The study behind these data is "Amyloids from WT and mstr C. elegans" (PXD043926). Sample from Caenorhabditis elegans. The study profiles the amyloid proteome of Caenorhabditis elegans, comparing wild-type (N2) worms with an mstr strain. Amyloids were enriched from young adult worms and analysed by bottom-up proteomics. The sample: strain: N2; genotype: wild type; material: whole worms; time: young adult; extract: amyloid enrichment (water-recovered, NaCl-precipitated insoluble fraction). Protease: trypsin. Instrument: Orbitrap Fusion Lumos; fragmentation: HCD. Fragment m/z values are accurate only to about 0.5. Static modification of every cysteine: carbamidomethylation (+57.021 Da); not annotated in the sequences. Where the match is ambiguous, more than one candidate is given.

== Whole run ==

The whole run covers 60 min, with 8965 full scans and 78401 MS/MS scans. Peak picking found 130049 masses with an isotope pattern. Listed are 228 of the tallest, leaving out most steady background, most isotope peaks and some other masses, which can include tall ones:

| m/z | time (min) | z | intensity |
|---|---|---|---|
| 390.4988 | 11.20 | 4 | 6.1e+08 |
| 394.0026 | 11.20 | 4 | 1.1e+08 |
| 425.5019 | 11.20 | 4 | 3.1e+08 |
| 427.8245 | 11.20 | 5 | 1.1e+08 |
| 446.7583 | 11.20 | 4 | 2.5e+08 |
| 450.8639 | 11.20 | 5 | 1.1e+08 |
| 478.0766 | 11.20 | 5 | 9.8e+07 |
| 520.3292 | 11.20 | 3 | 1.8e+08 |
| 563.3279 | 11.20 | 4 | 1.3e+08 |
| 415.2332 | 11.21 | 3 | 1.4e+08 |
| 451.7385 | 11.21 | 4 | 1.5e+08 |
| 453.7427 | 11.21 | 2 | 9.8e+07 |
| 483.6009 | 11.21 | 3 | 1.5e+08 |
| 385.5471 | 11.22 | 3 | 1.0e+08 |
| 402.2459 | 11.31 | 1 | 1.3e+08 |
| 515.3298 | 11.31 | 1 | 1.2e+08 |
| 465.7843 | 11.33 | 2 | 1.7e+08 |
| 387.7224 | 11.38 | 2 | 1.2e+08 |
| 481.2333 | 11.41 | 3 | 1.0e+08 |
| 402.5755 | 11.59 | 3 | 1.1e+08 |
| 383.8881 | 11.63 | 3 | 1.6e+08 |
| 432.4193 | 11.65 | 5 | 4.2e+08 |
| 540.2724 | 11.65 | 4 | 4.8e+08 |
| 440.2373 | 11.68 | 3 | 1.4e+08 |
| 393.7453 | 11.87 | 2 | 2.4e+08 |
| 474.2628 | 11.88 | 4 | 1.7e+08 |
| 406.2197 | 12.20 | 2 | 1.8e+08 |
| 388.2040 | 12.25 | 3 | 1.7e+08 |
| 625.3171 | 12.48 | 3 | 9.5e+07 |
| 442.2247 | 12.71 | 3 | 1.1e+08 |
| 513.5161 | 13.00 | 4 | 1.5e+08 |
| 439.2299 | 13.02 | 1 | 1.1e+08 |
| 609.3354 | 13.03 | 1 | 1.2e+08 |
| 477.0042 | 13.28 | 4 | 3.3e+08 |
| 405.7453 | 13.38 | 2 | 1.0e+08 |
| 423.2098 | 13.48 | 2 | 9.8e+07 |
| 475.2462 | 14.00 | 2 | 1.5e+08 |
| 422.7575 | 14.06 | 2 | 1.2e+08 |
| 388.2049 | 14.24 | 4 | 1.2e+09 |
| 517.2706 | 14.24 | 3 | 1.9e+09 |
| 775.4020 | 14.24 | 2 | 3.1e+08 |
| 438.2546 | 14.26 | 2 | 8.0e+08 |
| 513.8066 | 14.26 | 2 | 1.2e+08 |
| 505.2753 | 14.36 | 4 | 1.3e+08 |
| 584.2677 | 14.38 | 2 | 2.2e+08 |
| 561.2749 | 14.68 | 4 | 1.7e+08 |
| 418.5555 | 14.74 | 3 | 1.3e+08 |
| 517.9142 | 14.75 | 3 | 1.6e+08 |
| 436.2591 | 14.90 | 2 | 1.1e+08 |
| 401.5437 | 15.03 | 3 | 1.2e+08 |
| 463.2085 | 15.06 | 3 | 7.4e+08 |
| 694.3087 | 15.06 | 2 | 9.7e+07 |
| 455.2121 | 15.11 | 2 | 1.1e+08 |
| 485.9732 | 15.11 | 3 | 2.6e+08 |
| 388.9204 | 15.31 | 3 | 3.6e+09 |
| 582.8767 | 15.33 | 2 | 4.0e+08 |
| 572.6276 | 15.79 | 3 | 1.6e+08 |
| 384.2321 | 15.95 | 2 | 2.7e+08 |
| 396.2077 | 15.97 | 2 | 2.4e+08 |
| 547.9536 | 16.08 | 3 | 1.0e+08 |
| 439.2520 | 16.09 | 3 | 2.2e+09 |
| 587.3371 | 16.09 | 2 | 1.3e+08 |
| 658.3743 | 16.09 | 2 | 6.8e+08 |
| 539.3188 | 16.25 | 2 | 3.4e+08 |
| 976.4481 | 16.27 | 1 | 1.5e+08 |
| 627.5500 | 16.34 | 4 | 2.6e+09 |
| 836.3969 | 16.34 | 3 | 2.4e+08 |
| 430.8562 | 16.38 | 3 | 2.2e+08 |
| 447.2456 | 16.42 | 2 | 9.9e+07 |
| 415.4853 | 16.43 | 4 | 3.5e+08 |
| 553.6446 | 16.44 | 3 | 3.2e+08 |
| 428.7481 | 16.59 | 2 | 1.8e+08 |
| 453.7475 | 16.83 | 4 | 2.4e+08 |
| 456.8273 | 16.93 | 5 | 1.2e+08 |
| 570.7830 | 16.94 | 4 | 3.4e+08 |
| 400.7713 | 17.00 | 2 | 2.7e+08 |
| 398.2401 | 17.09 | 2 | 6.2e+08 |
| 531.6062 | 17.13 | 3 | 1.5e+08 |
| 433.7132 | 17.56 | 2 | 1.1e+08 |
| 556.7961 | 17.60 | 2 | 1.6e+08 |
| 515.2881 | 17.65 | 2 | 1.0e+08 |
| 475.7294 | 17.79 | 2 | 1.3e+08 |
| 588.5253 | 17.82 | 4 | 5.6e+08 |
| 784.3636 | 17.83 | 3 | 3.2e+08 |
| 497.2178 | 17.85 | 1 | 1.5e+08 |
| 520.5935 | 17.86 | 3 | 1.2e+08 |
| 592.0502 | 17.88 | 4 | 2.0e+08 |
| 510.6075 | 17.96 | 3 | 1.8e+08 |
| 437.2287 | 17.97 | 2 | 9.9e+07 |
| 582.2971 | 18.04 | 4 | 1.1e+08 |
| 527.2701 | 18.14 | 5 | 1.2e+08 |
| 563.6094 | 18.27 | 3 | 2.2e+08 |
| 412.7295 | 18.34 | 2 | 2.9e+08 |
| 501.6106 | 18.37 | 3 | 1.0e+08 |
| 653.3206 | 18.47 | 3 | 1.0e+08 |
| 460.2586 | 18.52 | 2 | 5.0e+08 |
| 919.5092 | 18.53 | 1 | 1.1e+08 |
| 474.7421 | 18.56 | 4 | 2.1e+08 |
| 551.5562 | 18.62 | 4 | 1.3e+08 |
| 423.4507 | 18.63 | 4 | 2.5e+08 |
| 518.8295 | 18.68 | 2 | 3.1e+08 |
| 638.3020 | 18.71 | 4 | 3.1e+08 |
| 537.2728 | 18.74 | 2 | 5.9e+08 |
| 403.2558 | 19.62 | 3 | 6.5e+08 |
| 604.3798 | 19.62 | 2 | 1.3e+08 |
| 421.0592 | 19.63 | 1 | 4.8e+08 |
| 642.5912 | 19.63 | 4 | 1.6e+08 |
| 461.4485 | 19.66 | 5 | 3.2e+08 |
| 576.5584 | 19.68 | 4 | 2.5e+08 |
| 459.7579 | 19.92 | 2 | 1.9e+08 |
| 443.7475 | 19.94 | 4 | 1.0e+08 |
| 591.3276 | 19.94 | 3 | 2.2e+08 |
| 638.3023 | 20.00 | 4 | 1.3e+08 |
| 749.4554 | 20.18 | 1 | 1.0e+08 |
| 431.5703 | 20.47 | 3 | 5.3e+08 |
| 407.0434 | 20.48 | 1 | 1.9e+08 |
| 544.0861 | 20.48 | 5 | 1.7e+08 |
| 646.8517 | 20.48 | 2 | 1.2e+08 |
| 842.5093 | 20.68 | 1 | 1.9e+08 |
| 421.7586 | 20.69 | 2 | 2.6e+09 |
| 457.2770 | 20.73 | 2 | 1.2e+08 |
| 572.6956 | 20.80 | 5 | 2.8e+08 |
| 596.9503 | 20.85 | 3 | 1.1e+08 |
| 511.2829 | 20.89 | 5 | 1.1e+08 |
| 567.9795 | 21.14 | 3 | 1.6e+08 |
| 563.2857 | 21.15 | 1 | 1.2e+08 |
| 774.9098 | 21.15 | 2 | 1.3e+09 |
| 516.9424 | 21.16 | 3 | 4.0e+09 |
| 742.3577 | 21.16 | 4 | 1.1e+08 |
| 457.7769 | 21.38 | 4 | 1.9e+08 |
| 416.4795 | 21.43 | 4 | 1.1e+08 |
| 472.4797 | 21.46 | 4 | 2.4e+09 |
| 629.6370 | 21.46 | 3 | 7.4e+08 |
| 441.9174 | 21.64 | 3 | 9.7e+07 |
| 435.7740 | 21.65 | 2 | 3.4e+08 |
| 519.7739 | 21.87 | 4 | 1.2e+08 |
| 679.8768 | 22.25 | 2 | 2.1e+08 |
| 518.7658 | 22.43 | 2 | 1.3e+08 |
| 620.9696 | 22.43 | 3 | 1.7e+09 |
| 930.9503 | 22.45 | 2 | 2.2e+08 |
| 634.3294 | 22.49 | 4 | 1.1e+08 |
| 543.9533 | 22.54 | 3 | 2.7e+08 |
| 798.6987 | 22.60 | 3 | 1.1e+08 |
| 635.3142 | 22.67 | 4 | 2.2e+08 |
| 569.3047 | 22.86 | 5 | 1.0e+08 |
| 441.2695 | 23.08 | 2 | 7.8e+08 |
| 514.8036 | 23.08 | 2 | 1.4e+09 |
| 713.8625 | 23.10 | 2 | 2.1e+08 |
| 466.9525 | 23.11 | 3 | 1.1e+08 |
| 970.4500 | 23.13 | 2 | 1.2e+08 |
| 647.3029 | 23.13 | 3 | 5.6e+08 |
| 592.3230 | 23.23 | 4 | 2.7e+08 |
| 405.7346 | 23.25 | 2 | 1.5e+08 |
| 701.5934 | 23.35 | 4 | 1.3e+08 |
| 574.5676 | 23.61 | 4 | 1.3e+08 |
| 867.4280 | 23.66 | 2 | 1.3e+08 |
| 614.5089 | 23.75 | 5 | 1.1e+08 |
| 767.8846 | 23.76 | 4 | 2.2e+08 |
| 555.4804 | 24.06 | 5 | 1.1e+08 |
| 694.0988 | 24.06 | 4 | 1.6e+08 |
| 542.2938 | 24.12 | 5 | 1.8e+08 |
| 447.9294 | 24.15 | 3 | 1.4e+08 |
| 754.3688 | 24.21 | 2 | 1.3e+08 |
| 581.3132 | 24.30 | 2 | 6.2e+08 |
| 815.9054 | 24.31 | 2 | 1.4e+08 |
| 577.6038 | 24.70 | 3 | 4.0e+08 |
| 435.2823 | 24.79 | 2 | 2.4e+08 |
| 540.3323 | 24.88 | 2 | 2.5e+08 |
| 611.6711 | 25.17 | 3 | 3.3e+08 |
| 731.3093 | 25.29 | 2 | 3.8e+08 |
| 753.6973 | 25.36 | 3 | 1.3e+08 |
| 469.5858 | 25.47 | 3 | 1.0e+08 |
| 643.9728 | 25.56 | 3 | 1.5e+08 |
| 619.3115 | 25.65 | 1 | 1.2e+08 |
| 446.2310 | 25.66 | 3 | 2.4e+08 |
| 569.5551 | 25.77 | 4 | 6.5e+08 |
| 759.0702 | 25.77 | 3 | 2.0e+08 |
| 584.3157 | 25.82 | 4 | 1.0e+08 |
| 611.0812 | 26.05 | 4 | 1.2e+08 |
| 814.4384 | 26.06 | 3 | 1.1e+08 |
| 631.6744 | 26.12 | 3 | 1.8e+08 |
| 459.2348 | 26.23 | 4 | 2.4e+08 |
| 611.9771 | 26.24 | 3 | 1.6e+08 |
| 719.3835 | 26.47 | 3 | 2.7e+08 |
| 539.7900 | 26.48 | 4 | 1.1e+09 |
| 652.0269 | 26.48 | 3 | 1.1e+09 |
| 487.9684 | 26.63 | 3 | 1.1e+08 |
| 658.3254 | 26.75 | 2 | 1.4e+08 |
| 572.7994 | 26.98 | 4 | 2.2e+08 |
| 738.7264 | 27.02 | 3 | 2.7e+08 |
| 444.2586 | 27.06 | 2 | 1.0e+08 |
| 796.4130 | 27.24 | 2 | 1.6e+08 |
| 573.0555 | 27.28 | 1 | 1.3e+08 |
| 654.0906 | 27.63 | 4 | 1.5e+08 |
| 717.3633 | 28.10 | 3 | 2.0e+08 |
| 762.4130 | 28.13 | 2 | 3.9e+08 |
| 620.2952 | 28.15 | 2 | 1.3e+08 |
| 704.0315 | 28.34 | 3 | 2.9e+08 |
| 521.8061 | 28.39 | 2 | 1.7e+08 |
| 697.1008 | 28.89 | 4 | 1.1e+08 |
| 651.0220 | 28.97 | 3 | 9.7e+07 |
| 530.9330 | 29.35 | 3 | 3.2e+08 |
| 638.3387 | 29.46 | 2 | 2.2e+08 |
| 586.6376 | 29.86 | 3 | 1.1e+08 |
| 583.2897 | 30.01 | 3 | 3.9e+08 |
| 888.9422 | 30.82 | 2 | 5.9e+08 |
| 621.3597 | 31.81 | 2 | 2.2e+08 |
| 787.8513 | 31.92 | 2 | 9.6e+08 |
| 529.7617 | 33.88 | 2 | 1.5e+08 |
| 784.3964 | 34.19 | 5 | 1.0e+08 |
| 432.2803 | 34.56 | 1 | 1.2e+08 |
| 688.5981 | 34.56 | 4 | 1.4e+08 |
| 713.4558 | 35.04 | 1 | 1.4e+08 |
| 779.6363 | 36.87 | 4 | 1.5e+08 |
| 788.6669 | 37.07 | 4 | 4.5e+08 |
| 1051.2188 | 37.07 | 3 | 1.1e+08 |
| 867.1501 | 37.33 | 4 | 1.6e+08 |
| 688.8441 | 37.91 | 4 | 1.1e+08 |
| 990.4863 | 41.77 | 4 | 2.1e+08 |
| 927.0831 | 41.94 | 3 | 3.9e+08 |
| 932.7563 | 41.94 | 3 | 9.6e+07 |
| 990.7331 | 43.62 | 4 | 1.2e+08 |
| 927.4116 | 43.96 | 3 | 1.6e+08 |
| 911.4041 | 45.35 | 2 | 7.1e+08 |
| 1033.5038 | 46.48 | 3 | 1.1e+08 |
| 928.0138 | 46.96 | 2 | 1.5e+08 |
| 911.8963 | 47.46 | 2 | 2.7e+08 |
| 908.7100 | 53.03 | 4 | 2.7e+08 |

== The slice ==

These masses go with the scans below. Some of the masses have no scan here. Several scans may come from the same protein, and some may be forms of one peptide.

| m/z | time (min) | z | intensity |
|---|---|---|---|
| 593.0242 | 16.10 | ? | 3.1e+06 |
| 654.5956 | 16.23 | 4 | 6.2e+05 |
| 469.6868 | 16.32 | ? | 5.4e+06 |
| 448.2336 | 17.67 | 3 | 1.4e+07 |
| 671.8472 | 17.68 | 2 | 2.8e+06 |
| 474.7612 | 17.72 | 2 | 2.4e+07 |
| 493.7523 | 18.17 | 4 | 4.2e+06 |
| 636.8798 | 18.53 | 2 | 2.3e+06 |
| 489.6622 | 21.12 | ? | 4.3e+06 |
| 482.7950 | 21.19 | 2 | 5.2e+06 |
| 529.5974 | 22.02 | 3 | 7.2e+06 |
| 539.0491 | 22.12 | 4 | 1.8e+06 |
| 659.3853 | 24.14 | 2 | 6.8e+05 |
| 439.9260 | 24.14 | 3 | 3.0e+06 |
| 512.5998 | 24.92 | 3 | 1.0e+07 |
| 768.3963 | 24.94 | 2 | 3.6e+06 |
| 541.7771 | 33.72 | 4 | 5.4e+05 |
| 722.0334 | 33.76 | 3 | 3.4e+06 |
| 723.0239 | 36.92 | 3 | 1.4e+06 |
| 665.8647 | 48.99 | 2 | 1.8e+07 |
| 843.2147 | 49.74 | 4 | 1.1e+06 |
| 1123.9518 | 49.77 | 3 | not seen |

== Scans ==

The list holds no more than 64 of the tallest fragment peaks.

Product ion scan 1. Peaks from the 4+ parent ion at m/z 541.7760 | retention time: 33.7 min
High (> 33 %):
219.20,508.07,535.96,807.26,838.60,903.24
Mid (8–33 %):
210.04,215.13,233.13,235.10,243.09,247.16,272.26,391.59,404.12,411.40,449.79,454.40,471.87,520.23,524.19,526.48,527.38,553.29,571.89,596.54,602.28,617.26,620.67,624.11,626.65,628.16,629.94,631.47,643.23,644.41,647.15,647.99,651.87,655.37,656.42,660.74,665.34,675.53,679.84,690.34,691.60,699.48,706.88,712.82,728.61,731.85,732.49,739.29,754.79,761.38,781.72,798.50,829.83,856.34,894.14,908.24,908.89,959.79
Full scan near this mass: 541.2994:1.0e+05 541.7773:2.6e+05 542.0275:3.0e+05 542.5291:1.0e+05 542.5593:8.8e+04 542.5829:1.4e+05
Hits:
1. VFLENVIRDAVTYCEHAK: 99%
From: Histone H4 (his-1, P62784)
Peak assignments: a2 219.20, b2 247.16, y5 644.41, y11++ 675.53, y12++ 731.85, y13++ 781.72, b7-NH3 798.50, y6 807.26, y14++ 838.60, y15++ 903.24, y7 908.24, y16++ 959.79

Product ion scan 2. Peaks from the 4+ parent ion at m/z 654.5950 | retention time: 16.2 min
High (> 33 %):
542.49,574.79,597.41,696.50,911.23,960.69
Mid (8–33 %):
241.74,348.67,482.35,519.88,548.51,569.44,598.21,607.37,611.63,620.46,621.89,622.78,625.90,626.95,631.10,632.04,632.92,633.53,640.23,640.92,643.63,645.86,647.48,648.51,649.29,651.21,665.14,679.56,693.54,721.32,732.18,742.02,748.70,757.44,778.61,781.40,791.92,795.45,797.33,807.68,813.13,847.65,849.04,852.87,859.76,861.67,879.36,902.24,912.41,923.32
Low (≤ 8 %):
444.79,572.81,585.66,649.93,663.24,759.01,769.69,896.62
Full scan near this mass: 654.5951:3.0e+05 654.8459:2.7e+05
Hits:
1. KKWVHDQHLHADEPVVVDAVHR: 99%
From: NADH dehydrogenase [ubiquinone] 1 beta subcomplex subunit 6 (ndub-6, Q23597)
Peak assignments: y4++ 241.74, y4 482.35, b4 or b13+++ 542.49, b14+++ 574.79, y5 597.41, b5 679.56, y6 696.50, b12++ 748.70, y7 795.45, b13++ 813.13, y15++ 847.65, b14++ 861.67, b15++ 911.23, b16++ 960.69

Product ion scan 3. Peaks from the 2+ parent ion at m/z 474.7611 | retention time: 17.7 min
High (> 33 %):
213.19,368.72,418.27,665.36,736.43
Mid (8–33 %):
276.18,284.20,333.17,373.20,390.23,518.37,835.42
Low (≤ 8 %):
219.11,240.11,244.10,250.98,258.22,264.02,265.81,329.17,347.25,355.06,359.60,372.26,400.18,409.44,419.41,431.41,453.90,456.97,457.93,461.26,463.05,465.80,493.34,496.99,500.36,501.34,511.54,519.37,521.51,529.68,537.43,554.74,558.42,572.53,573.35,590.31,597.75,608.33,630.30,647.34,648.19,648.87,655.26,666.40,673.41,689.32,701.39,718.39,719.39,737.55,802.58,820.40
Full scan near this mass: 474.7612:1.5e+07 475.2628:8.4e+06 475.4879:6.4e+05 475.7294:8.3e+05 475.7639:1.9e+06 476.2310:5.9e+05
Hits:
1. [Acetyl]-AVAFKNEK: 99%
From: Small ribosomal subunit protein uS10 (rps-20, Q8WQA8)
Peak assignments: b2 213.19, y2-H2O 258.22, y2 276.18, b3 284.20, y5++ 333.17, y6++ 368.72, y3-H2O 372.26, y3-NH3 373.20, y3 390.23, y7++ 418.27, y4-H2O 500.36, y4 518.37, y4 iso1 519.37, y5-H2O 647.34, y5-H2O iso1 648.19, y5 665.36, y5 iso1 666.40, b6 673.41, y6-H2O 718.39, y6 736.43, y6 iso1 737.55, b7 802.58, y7 835.42

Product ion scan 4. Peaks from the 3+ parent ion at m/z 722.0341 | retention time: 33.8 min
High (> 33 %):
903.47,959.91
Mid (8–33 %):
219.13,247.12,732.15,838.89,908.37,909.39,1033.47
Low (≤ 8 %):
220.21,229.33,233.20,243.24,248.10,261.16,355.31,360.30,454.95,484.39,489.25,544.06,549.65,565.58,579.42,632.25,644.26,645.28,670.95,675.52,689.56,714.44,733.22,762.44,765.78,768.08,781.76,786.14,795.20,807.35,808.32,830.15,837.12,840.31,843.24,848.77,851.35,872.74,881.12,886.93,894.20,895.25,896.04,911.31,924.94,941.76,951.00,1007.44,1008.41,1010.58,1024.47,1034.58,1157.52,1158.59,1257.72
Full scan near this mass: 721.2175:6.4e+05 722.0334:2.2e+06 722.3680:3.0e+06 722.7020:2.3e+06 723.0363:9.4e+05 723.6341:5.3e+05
The same neutral mass as scan 1, in a different charge state and at about the same time. Recurring here: scan 1's b2, y5, y6, y7, y11++, y12++, y14++ and y16++.
Hits:
1. VFLENVIRDAVTYCEHAK: 99%
From: Histone H4 (his-1, P62784)
Peak assignments: a2 219.13, b2 247.12, y3 355.31, b3 360.30, b4 489.25, b10++ 579.42, y5 644.26, y5 iso1 645.28, y11++ 675.52, y12++ 732.15, y6 807.35, y6 iso1 808.32, y14++ 838.89, y7 908.37, y7 iso1 909.39, y16++ 959.91, y8 1007.44, y17++ 1033.47, b10 1157.52, b10 iso1 1158.59

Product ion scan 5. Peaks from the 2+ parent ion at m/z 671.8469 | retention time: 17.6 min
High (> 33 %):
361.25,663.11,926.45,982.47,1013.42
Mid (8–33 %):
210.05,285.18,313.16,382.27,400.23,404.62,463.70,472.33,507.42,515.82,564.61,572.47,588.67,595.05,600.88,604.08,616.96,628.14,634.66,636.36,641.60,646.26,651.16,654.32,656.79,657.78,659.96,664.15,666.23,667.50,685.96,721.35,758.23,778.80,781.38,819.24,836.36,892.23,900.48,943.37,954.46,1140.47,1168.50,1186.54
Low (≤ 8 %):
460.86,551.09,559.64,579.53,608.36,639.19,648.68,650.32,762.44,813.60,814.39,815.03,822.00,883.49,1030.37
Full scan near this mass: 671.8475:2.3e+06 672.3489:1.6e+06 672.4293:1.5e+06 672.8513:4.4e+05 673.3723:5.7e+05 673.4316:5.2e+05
Hits:
1. AAGLSPAEREWR: 99%
From: NADH dehydrogenase [ubiquinone] 1 beta subcomplex subunit 6 (ndub-6, Q23597)
Peak assignments: a4 285.18, b4 313.16, y2 361.25, b5-H2O 382.27, b5 400.23, y7++ or y3-H2O 472.33, y8++ 515.82, y9++ 572.47, y10++ 600.88, y11++ 636.36, y4 646.26, parent-H2O++ 663.11, y5-NH3 758.23, b9-NH3 836.36, y7-NH3 926.45, y7 943.37, b10 982.47, y8-NH3 1013.42, y8 1030.37, b11 1168.50

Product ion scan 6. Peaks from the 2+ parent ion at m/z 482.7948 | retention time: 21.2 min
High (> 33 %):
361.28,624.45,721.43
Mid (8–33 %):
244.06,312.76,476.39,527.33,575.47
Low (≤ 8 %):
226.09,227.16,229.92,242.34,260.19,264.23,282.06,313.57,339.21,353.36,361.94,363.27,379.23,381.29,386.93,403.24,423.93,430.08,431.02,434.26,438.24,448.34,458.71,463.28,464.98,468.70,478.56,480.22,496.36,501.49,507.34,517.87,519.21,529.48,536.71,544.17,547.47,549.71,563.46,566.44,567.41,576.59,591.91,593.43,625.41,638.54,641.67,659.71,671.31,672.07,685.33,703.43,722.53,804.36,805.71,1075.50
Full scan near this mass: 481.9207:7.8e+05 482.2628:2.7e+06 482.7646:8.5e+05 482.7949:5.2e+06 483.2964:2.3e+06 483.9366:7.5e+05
Hits:
1. SGVPPPALVK: 90%
From: NADH dehydrogenase [ubiquinone] 1 beta subcomplex subunit 6 (ndub-6, Q23597)
Peak assignments: b3 244.06, y5++ 264.23, y6++ 312.76, y7++ 361.28, y5 527.33, y6 624.45, y6 iso1 625.41, y7-H2O 703.43, y7 721.43, y7 iso1 722.53

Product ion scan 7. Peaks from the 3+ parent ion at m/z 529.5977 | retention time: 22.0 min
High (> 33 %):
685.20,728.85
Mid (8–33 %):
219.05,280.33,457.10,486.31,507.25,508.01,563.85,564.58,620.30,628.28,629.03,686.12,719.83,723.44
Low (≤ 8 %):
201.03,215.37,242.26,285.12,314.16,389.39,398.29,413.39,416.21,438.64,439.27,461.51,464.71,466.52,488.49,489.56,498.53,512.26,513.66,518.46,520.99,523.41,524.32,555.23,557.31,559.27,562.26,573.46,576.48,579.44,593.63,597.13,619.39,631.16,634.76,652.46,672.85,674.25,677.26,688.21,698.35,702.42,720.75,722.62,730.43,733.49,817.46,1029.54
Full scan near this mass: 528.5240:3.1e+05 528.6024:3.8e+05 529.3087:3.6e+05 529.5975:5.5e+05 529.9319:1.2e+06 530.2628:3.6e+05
Hits:
1. MSLELHMADERVR: 99%
From: NADH dehydrogenase [ubiquinone] 1 beta subcomplex subunit 6 (ndub-6, Q23597)
Peak assignments: b2-H2O 201.03, b2 219.05, y4++ 280.33, b3-H2O 314.16, b8++ or y11+++ 457.10, y12+++ 486.31, y8++ 507.25, y4 559.27, y9++ 563.85, b10++ 579.44, y10++ 628.28, y5 674.25, y11++ 685.20, y12-NH3++ or y12-H2O++ 719.83, y12++ 728.85

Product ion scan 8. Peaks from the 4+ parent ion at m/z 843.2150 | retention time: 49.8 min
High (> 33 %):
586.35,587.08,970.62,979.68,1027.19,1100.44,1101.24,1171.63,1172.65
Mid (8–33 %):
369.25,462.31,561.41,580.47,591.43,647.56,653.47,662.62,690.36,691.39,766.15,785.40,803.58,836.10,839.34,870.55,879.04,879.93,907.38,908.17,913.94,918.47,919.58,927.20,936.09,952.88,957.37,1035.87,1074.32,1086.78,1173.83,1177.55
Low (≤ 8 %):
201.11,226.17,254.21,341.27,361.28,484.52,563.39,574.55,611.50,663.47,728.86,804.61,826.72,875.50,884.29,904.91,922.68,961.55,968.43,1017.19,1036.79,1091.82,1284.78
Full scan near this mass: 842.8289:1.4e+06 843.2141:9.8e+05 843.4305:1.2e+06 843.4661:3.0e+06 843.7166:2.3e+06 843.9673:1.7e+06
Hits:
1. LINLHAPAEVLRQITSISIEPGVDIEVTRAD: 99%
From: Small ribosomal subunit protein uS10 (rps-20, Q8WQA8)
Peak assignments: b3 341.27, y3 361.28, y4 462.31, y5 561.41, a5 563.39, b5 591.43, b18+++ 653.47, b6 662.62, b6 iso1 663.47, y6 690.36, y6 iso1 691.39, y7 803.58, y7 iso1 804.61, b15-H2O++ 826.72, b16++ 879.04, y8 918.47, b19++ 1035.87, b20++ or y20++ 1100.44, y11 1171.63, y11 iso1 1172.65, b22++ 1177.55

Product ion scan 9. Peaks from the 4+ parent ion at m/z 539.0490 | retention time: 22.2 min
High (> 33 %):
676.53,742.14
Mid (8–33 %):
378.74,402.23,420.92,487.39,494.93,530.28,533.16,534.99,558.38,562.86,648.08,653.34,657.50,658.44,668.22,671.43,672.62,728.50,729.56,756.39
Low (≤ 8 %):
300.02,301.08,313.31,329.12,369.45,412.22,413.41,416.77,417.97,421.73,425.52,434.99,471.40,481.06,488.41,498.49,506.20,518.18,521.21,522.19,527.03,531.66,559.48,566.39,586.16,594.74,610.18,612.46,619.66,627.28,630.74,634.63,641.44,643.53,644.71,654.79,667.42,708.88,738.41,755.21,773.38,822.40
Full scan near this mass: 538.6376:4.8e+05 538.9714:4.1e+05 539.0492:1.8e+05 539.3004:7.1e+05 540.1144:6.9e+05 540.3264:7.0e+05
Hits:
1. SKLAASIMGGLENTHIKPGTK: 99%
From: rRNA 2'-O-methyltransferase fibrillarin (fib-1, Q22053)
Peak assignments: y4 402.23, b5 471.40, y5 530.28, b6 558.38, b6 iso1 559.48, y10++ 562.86, y12++ 648.08, b7-H2O 653.34, b7 671.43, b7 iso1 672.62, y13++ 676.53, y14++ 742.14, b15++ 756.39

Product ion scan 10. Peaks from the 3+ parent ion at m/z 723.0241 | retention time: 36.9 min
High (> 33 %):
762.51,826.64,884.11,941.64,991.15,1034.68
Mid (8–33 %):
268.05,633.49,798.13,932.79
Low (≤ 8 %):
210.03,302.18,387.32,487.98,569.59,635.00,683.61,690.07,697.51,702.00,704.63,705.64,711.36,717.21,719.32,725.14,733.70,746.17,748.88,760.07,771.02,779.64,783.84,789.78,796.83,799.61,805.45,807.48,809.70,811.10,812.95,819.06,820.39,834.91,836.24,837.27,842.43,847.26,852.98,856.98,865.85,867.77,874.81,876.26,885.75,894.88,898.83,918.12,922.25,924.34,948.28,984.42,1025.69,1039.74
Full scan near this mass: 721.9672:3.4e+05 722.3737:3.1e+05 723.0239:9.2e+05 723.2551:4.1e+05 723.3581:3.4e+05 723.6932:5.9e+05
Hits:
1. VSVDDGAGSIEYRVWNPFR: 99%
From: rRNA 2'-O-methyltransferase fibrillarin (fib-1, Q22053)
Peak assignments: b3-H2O 268.05, y9++ 633.49, y5 719.32, y12++ 762.51, y13++ 798.13, y14++ 826.64, y15++ 884.11, y16-H2O++ or y16-NH3++ 932.79, y16++ 941.64, y17++ 991.15, y18++ 1034.68

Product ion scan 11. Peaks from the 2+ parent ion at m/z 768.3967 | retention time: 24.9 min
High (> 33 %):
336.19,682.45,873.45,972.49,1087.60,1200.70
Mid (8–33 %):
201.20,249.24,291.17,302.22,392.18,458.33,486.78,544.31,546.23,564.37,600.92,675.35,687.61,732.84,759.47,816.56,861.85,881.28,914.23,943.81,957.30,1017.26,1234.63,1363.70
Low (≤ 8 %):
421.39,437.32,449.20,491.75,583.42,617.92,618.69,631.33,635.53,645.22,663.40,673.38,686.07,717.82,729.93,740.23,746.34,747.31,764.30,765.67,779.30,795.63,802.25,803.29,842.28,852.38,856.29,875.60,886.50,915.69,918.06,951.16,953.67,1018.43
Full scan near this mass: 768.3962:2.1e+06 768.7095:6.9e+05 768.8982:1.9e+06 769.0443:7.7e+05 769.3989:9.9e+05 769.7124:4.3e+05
Hits:
1. TAYLDVGETKRPW: 99%
From: NADH dehydrogenase [ubiquinone] 1 beta subcomplex subunit 6 (ndub-6, Q23597)
Peak assignments: y2 302.22, b3 336.19, a4 421.39, y7++ 437.32, b4 449.20, y3 458.33, y8++ 486.78, y9++ 544.31, b5-H2O 546.23, b5 564.37, y10++ 600.92, b6 663.40, y11++ 682.45, y5 687.61, parent-H2O++ 759.47, y6 816.56, y7 873.45, y8 972.49, y9 1087.60, y10 1200.70, b11 1234.63, y11 1363.70

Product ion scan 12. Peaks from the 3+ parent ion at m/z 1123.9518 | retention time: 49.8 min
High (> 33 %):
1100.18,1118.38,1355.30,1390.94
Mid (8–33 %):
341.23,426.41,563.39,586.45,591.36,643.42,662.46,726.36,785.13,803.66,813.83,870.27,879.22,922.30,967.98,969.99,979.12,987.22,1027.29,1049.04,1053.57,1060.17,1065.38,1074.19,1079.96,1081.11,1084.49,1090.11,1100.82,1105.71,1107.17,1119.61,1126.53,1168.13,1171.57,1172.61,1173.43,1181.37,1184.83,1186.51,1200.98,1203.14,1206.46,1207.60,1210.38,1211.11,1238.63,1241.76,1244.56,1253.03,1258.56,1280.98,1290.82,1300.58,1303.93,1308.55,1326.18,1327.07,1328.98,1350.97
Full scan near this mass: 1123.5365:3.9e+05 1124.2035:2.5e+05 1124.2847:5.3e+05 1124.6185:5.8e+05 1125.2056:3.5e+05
The same neutral mass as scan 8, in a different charge state and at about the same time. Recurring here: that scan's b3, b5, b6, b16++ and y11.
Hits:
1. LINLHAPAEVLRQITSISIEPGVDIEVTRAD: 90%
From: Small ribosomal subunit protein uS10 (rps-20, Q8WQA8)
Peak assignments: b3 341.23, b5 591.36, b6 662.46, b14++ or b22+++ 785.13, b16++ 879.22, b18++ 979.12, y20++ or b20++ 1100.18, parent-H2O+++ 1118.38, y11 1171.57, y11 iso1 1172.61, y22++ 1206.46, y12 1300.58

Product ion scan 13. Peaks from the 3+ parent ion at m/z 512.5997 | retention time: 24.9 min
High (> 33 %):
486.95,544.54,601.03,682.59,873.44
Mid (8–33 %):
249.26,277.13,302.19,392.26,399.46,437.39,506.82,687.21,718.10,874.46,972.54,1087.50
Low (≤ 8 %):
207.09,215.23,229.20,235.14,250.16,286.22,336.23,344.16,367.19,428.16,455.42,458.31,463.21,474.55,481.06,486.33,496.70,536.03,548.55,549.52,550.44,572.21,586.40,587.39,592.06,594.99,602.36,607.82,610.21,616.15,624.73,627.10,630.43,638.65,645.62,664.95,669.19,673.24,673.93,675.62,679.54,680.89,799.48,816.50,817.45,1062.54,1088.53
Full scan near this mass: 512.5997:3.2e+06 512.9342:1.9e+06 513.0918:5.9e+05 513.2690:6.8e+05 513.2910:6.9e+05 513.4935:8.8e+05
Same neutral mass as scan 11, at another charge and at about the same time. Shared peaks include that scan's y7, y7++, y8, y8++, y9, y9++, y10++ and y11++.
Hits:
1. TAYLDVGETKRPW: 99%
From: NADH dehydrogenase [ubiquinone] 1 beta subcomplex subunit 6 (ndub-6, Q23597)
Peak assignments: y2 302.19, b3 336.23, y7++ 437.39, y3 458.31, y8++ 486.95, parent-H2O+++ 506.82, y9++ 544.54, y4 586.40, y10++ 601.03, y11++ 682.59, y12++ 718.10, y6-NH3 799.48, y6 816.50, y6 iso1 817.45, y7 873.44, y7 iso1 874.46, y8 972.54, y9 1087.50, y9 iso1 1088.53

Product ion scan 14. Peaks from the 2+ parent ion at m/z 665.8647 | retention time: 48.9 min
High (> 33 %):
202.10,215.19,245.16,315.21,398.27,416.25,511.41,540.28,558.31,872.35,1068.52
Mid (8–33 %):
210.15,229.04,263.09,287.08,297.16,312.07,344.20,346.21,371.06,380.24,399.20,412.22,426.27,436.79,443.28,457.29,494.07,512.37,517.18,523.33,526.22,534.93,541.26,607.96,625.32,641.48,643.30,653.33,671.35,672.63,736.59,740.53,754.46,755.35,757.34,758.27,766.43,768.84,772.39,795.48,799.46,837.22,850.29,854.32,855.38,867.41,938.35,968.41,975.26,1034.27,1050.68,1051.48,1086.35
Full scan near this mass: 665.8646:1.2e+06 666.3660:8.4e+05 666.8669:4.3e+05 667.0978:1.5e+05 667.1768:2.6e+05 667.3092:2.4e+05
Hits: not identified

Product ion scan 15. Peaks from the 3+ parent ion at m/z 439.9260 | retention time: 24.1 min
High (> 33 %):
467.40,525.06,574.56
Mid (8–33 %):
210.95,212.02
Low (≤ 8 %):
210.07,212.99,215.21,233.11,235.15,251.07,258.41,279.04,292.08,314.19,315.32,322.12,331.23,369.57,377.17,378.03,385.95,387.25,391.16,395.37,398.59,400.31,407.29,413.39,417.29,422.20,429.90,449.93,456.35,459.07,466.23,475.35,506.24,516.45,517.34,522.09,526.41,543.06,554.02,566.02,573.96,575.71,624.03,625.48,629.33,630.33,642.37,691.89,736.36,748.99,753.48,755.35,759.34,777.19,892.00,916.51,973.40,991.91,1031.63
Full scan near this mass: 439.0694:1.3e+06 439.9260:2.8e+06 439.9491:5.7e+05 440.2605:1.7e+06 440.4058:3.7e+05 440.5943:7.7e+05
Hits:
1. AVVDYQVLVRR: 99%
From: Probable S-adenosylmethionine synthase 1 (sams-1, O17680)
Peak assignments: y6++ 385.95, y7++ 467.40, y8++ 525.06, y4-NH3 526.41, y9++ 574.56, y10++ 624.03, y5-NH3 625.48, y5 642.37, y6-NH3 753.48, y8-NH3 1031.63

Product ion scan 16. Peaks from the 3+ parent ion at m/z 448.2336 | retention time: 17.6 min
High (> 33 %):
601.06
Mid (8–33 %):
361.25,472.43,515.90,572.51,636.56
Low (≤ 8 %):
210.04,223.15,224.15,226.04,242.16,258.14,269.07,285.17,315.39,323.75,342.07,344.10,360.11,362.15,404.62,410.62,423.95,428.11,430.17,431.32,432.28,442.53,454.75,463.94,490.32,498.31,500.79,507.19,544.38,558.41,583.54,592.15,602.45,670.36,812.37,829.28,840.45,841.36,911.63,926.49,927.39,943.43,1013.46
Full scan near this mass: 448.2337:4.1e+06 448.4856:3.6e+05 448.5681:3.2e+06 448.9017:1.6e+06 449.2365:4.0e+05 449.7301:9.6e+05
Same neutral mass as scan 5, at another charge and at about the same time. The peaks in common include that scan's y2, y8++, y9++, y10++ and y11++.
Hits:
1. AAGLSPAEREWR: 99%
From: NADH dehydrogenase [ubiquinone] 1 beta subcomplex subunit 6 (ndub-6, Q23597)
Peak assignments: y7+++ 315.39, y4++ 323.75, y2 361.25, y2 iso1 362.15, y7++ 472.43, y8++ 515.90, y9++ 572.51, y10++ 601.06, y11++ 636.56, y7-NH3 926.49, y7-NH3 iso1 927.39, y8-NH3 1013.46

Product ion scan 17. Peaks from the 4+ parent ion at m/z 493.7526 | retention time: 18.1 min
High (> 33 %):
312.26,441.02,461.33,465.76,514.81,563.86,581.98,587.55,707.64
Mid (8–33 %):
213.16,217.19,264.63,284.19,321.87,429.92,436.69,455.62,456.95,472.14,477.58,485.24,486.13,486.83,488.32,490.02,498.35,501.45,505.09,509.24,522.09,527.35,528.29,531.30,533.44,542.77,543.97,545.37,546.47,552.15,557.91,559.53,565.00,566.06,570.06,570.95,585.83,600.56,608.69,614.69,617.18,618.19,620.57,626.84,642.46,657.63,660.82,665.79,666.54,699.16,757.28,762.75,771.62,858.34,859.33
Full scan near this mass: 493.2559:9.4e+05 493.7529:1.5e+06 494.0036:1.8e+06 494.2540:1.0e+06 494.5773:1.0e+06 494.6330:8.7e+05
Hits:
1. [Acetyl]-AVAFKNEKAITDNSEHR: 99%
From: Small ribosomal subunit protein uS10 (rps-20, Q8WQA8)
Peak assignments: b2 213.16, b3 284.19, y2 312.26, y3 441.02, b8++ 465.76, b9++ 501.45, y13+++ 514.81, y9++ 522.09, y4 528.29, y14+++ 563.86, y10++ 585.83, y15+++ 587.55, b11++ 608.69, y5 642.46, b12++ 665.79, y12++ 707.64, y6 757.28, y13++ 771.62, y7 858.34, y7 iso1 859.33

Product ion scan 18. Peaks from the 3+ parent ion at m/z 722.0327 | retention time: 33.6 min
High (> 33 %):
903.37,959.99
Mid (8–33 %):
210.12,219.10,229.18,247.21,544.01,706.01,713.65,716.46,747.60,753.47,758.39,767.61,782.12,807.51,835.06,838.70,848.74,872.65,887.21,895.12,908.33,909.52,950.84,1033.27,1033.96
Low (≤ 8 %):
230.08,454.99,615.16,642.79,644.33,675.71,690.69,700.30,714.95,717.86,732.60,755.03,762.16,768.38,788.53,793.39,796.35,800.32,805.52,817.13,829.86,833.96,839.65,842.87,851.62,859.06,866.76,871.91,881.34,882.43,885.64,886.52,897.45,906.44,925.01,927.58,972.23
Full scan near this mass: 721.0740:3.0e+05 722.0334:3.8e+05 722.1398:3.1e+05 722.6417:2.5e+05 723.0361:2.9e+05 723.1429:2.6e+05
The same neutral mass as scan 1, in a different charge state and at about the same time. Recurring here: that scan's b2, y5, y6, y7, y14++ and y15++.
Hits:
1. VFLENVIRDAVTYCEHAK: 99%
From: Histone H4 (his-1, P62784)
Peak assignments: a2 219.10, b2-H2O 229.18, b2 247.21, b9++ 544.01, y5 644.33, y6 807.51, y14++ 838.70, y15++ 903.37, y7 908.33, y17++ 1033.27

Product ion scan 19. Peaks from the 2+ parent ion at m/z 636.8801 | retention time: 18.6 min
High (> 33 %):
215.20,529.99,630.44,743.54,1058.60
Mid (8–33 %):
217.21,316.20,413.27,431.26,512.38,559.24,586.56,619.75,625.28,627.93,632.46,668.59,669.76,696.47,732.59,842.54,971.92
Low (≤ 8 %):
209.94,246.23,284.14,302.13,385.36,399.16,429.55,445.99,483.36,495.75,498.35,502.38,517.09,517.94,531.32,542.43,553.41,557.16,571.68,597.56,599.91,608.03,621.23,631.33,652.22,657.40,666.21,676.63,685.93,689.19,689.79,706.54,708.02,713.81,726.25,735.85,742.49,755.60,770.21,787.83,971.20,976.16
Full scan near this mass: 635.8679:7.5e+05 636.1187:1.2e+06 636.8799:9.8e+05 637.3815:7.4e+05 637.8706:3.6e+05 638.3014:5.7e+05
Hits:
1. TISEVIAQGKVK: 99%
From: Large ribosomal subunit protein P2 (rplp-2.1, O01504)
Peak assignments: b2 215.20, y2 246.23, b3-H2O 284.14, b3 302.13, y6++ 316.20, b4-H2O or y4-H2O 413.27, b4 or y4 431.26, a5 502.38, b5-H2O 512.38, y10++ 529.99, y5-NH3 542.43, y5 559.24, y11++ 586.56, b6-H2O 625.28, parent-H2O++ 627.93, y6 630.44, y6 iso1 631.33, b7-H2O 696.47, y7 743.54, y8 or b8 842.54, y10 1058.60

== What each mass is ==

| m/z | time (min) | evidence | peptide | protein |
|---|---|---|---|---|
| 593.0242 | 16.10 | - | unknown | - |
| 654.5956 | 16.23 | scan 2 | KKWVHDQHLHADEPVVVDAVHR | ndub-6 |
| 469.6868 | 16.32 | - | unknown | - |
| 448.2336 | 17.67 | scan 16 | AAGLSPAEREWR | ndub-6 |
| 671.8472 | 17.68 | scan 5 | AAGLSPAEREWR | ndub-6 |
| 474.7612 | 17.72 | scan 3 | [Acetyl]-AVAFKNEK | rps-20 |
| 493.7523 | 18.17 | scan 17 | [Acetyl]-AVAFKNEKAITDNSEHR | rps-20 |
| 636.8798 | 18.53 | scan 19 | TISEVIAQGKVK | rplp-2.1 |
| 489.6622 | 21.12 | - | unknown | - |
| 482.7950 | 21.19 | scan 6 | SGVPPPALVK | ndub-6 |
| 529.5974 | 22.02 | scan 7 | MSLELHMADERVR | ndub-6 |
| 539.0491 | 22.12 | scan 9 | SKLAASIMGGLENTHIKPGTK | fib-1 |
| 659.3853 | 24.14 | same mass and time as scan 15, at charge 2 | AVVDYQVLVRR | sams-1 |
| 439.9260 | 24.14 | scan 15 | AVVDYQVLVRR | sams-1 |
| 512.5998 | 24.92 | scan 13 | TAYLDVGETKRPW | ndub-6 |
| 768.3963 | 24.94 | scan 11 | TAYLDVGETKRPW | ndub-6 |
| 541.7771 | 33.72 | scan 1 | VFLENVIRDAVTYCEHAK | his-1 |
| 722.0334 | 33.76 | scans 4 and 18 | VFLENVIRDAVTYCEHAK | his-1 |
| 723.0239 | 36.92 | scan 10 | VSVDDGAGSIEYRVWNPFR | fib-1 |
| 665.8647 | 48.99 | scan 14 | unknown | - |
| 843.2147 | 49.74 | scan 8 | LINLHAPAEVLRQITSISIEPGVDIEVTRAD | rps-20 |
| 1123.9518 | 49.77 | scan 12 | LINLHAPAEVLRQITSISIEPGVDIEVTRAD | rps-20 |

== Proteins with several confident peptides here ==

- Scans 2, 5, 6, 7, 11, 13 and 16: 5 peptides of NADH dehydrogenase [ubiquinone] 1 beta subcomplex subunit 6 (ndub-6, Q23597). These scans cover residues 19-28, 41-87 and 198-210 of its 210 residues.
- Scans 3, 8, 12 and 17: 3 peptides of Small ribosomal subunit protein uS10 (rps-20, Q8WQA8). These scans cover residues 2-18 and 87-117 of its 117 residues.
- Scans 9 and 10: 2 peptides of rRNA 2'-O-methyltransferase fibrillarin (fib-1, Q22053). These scans cover residues 154-193 of its 352 residues.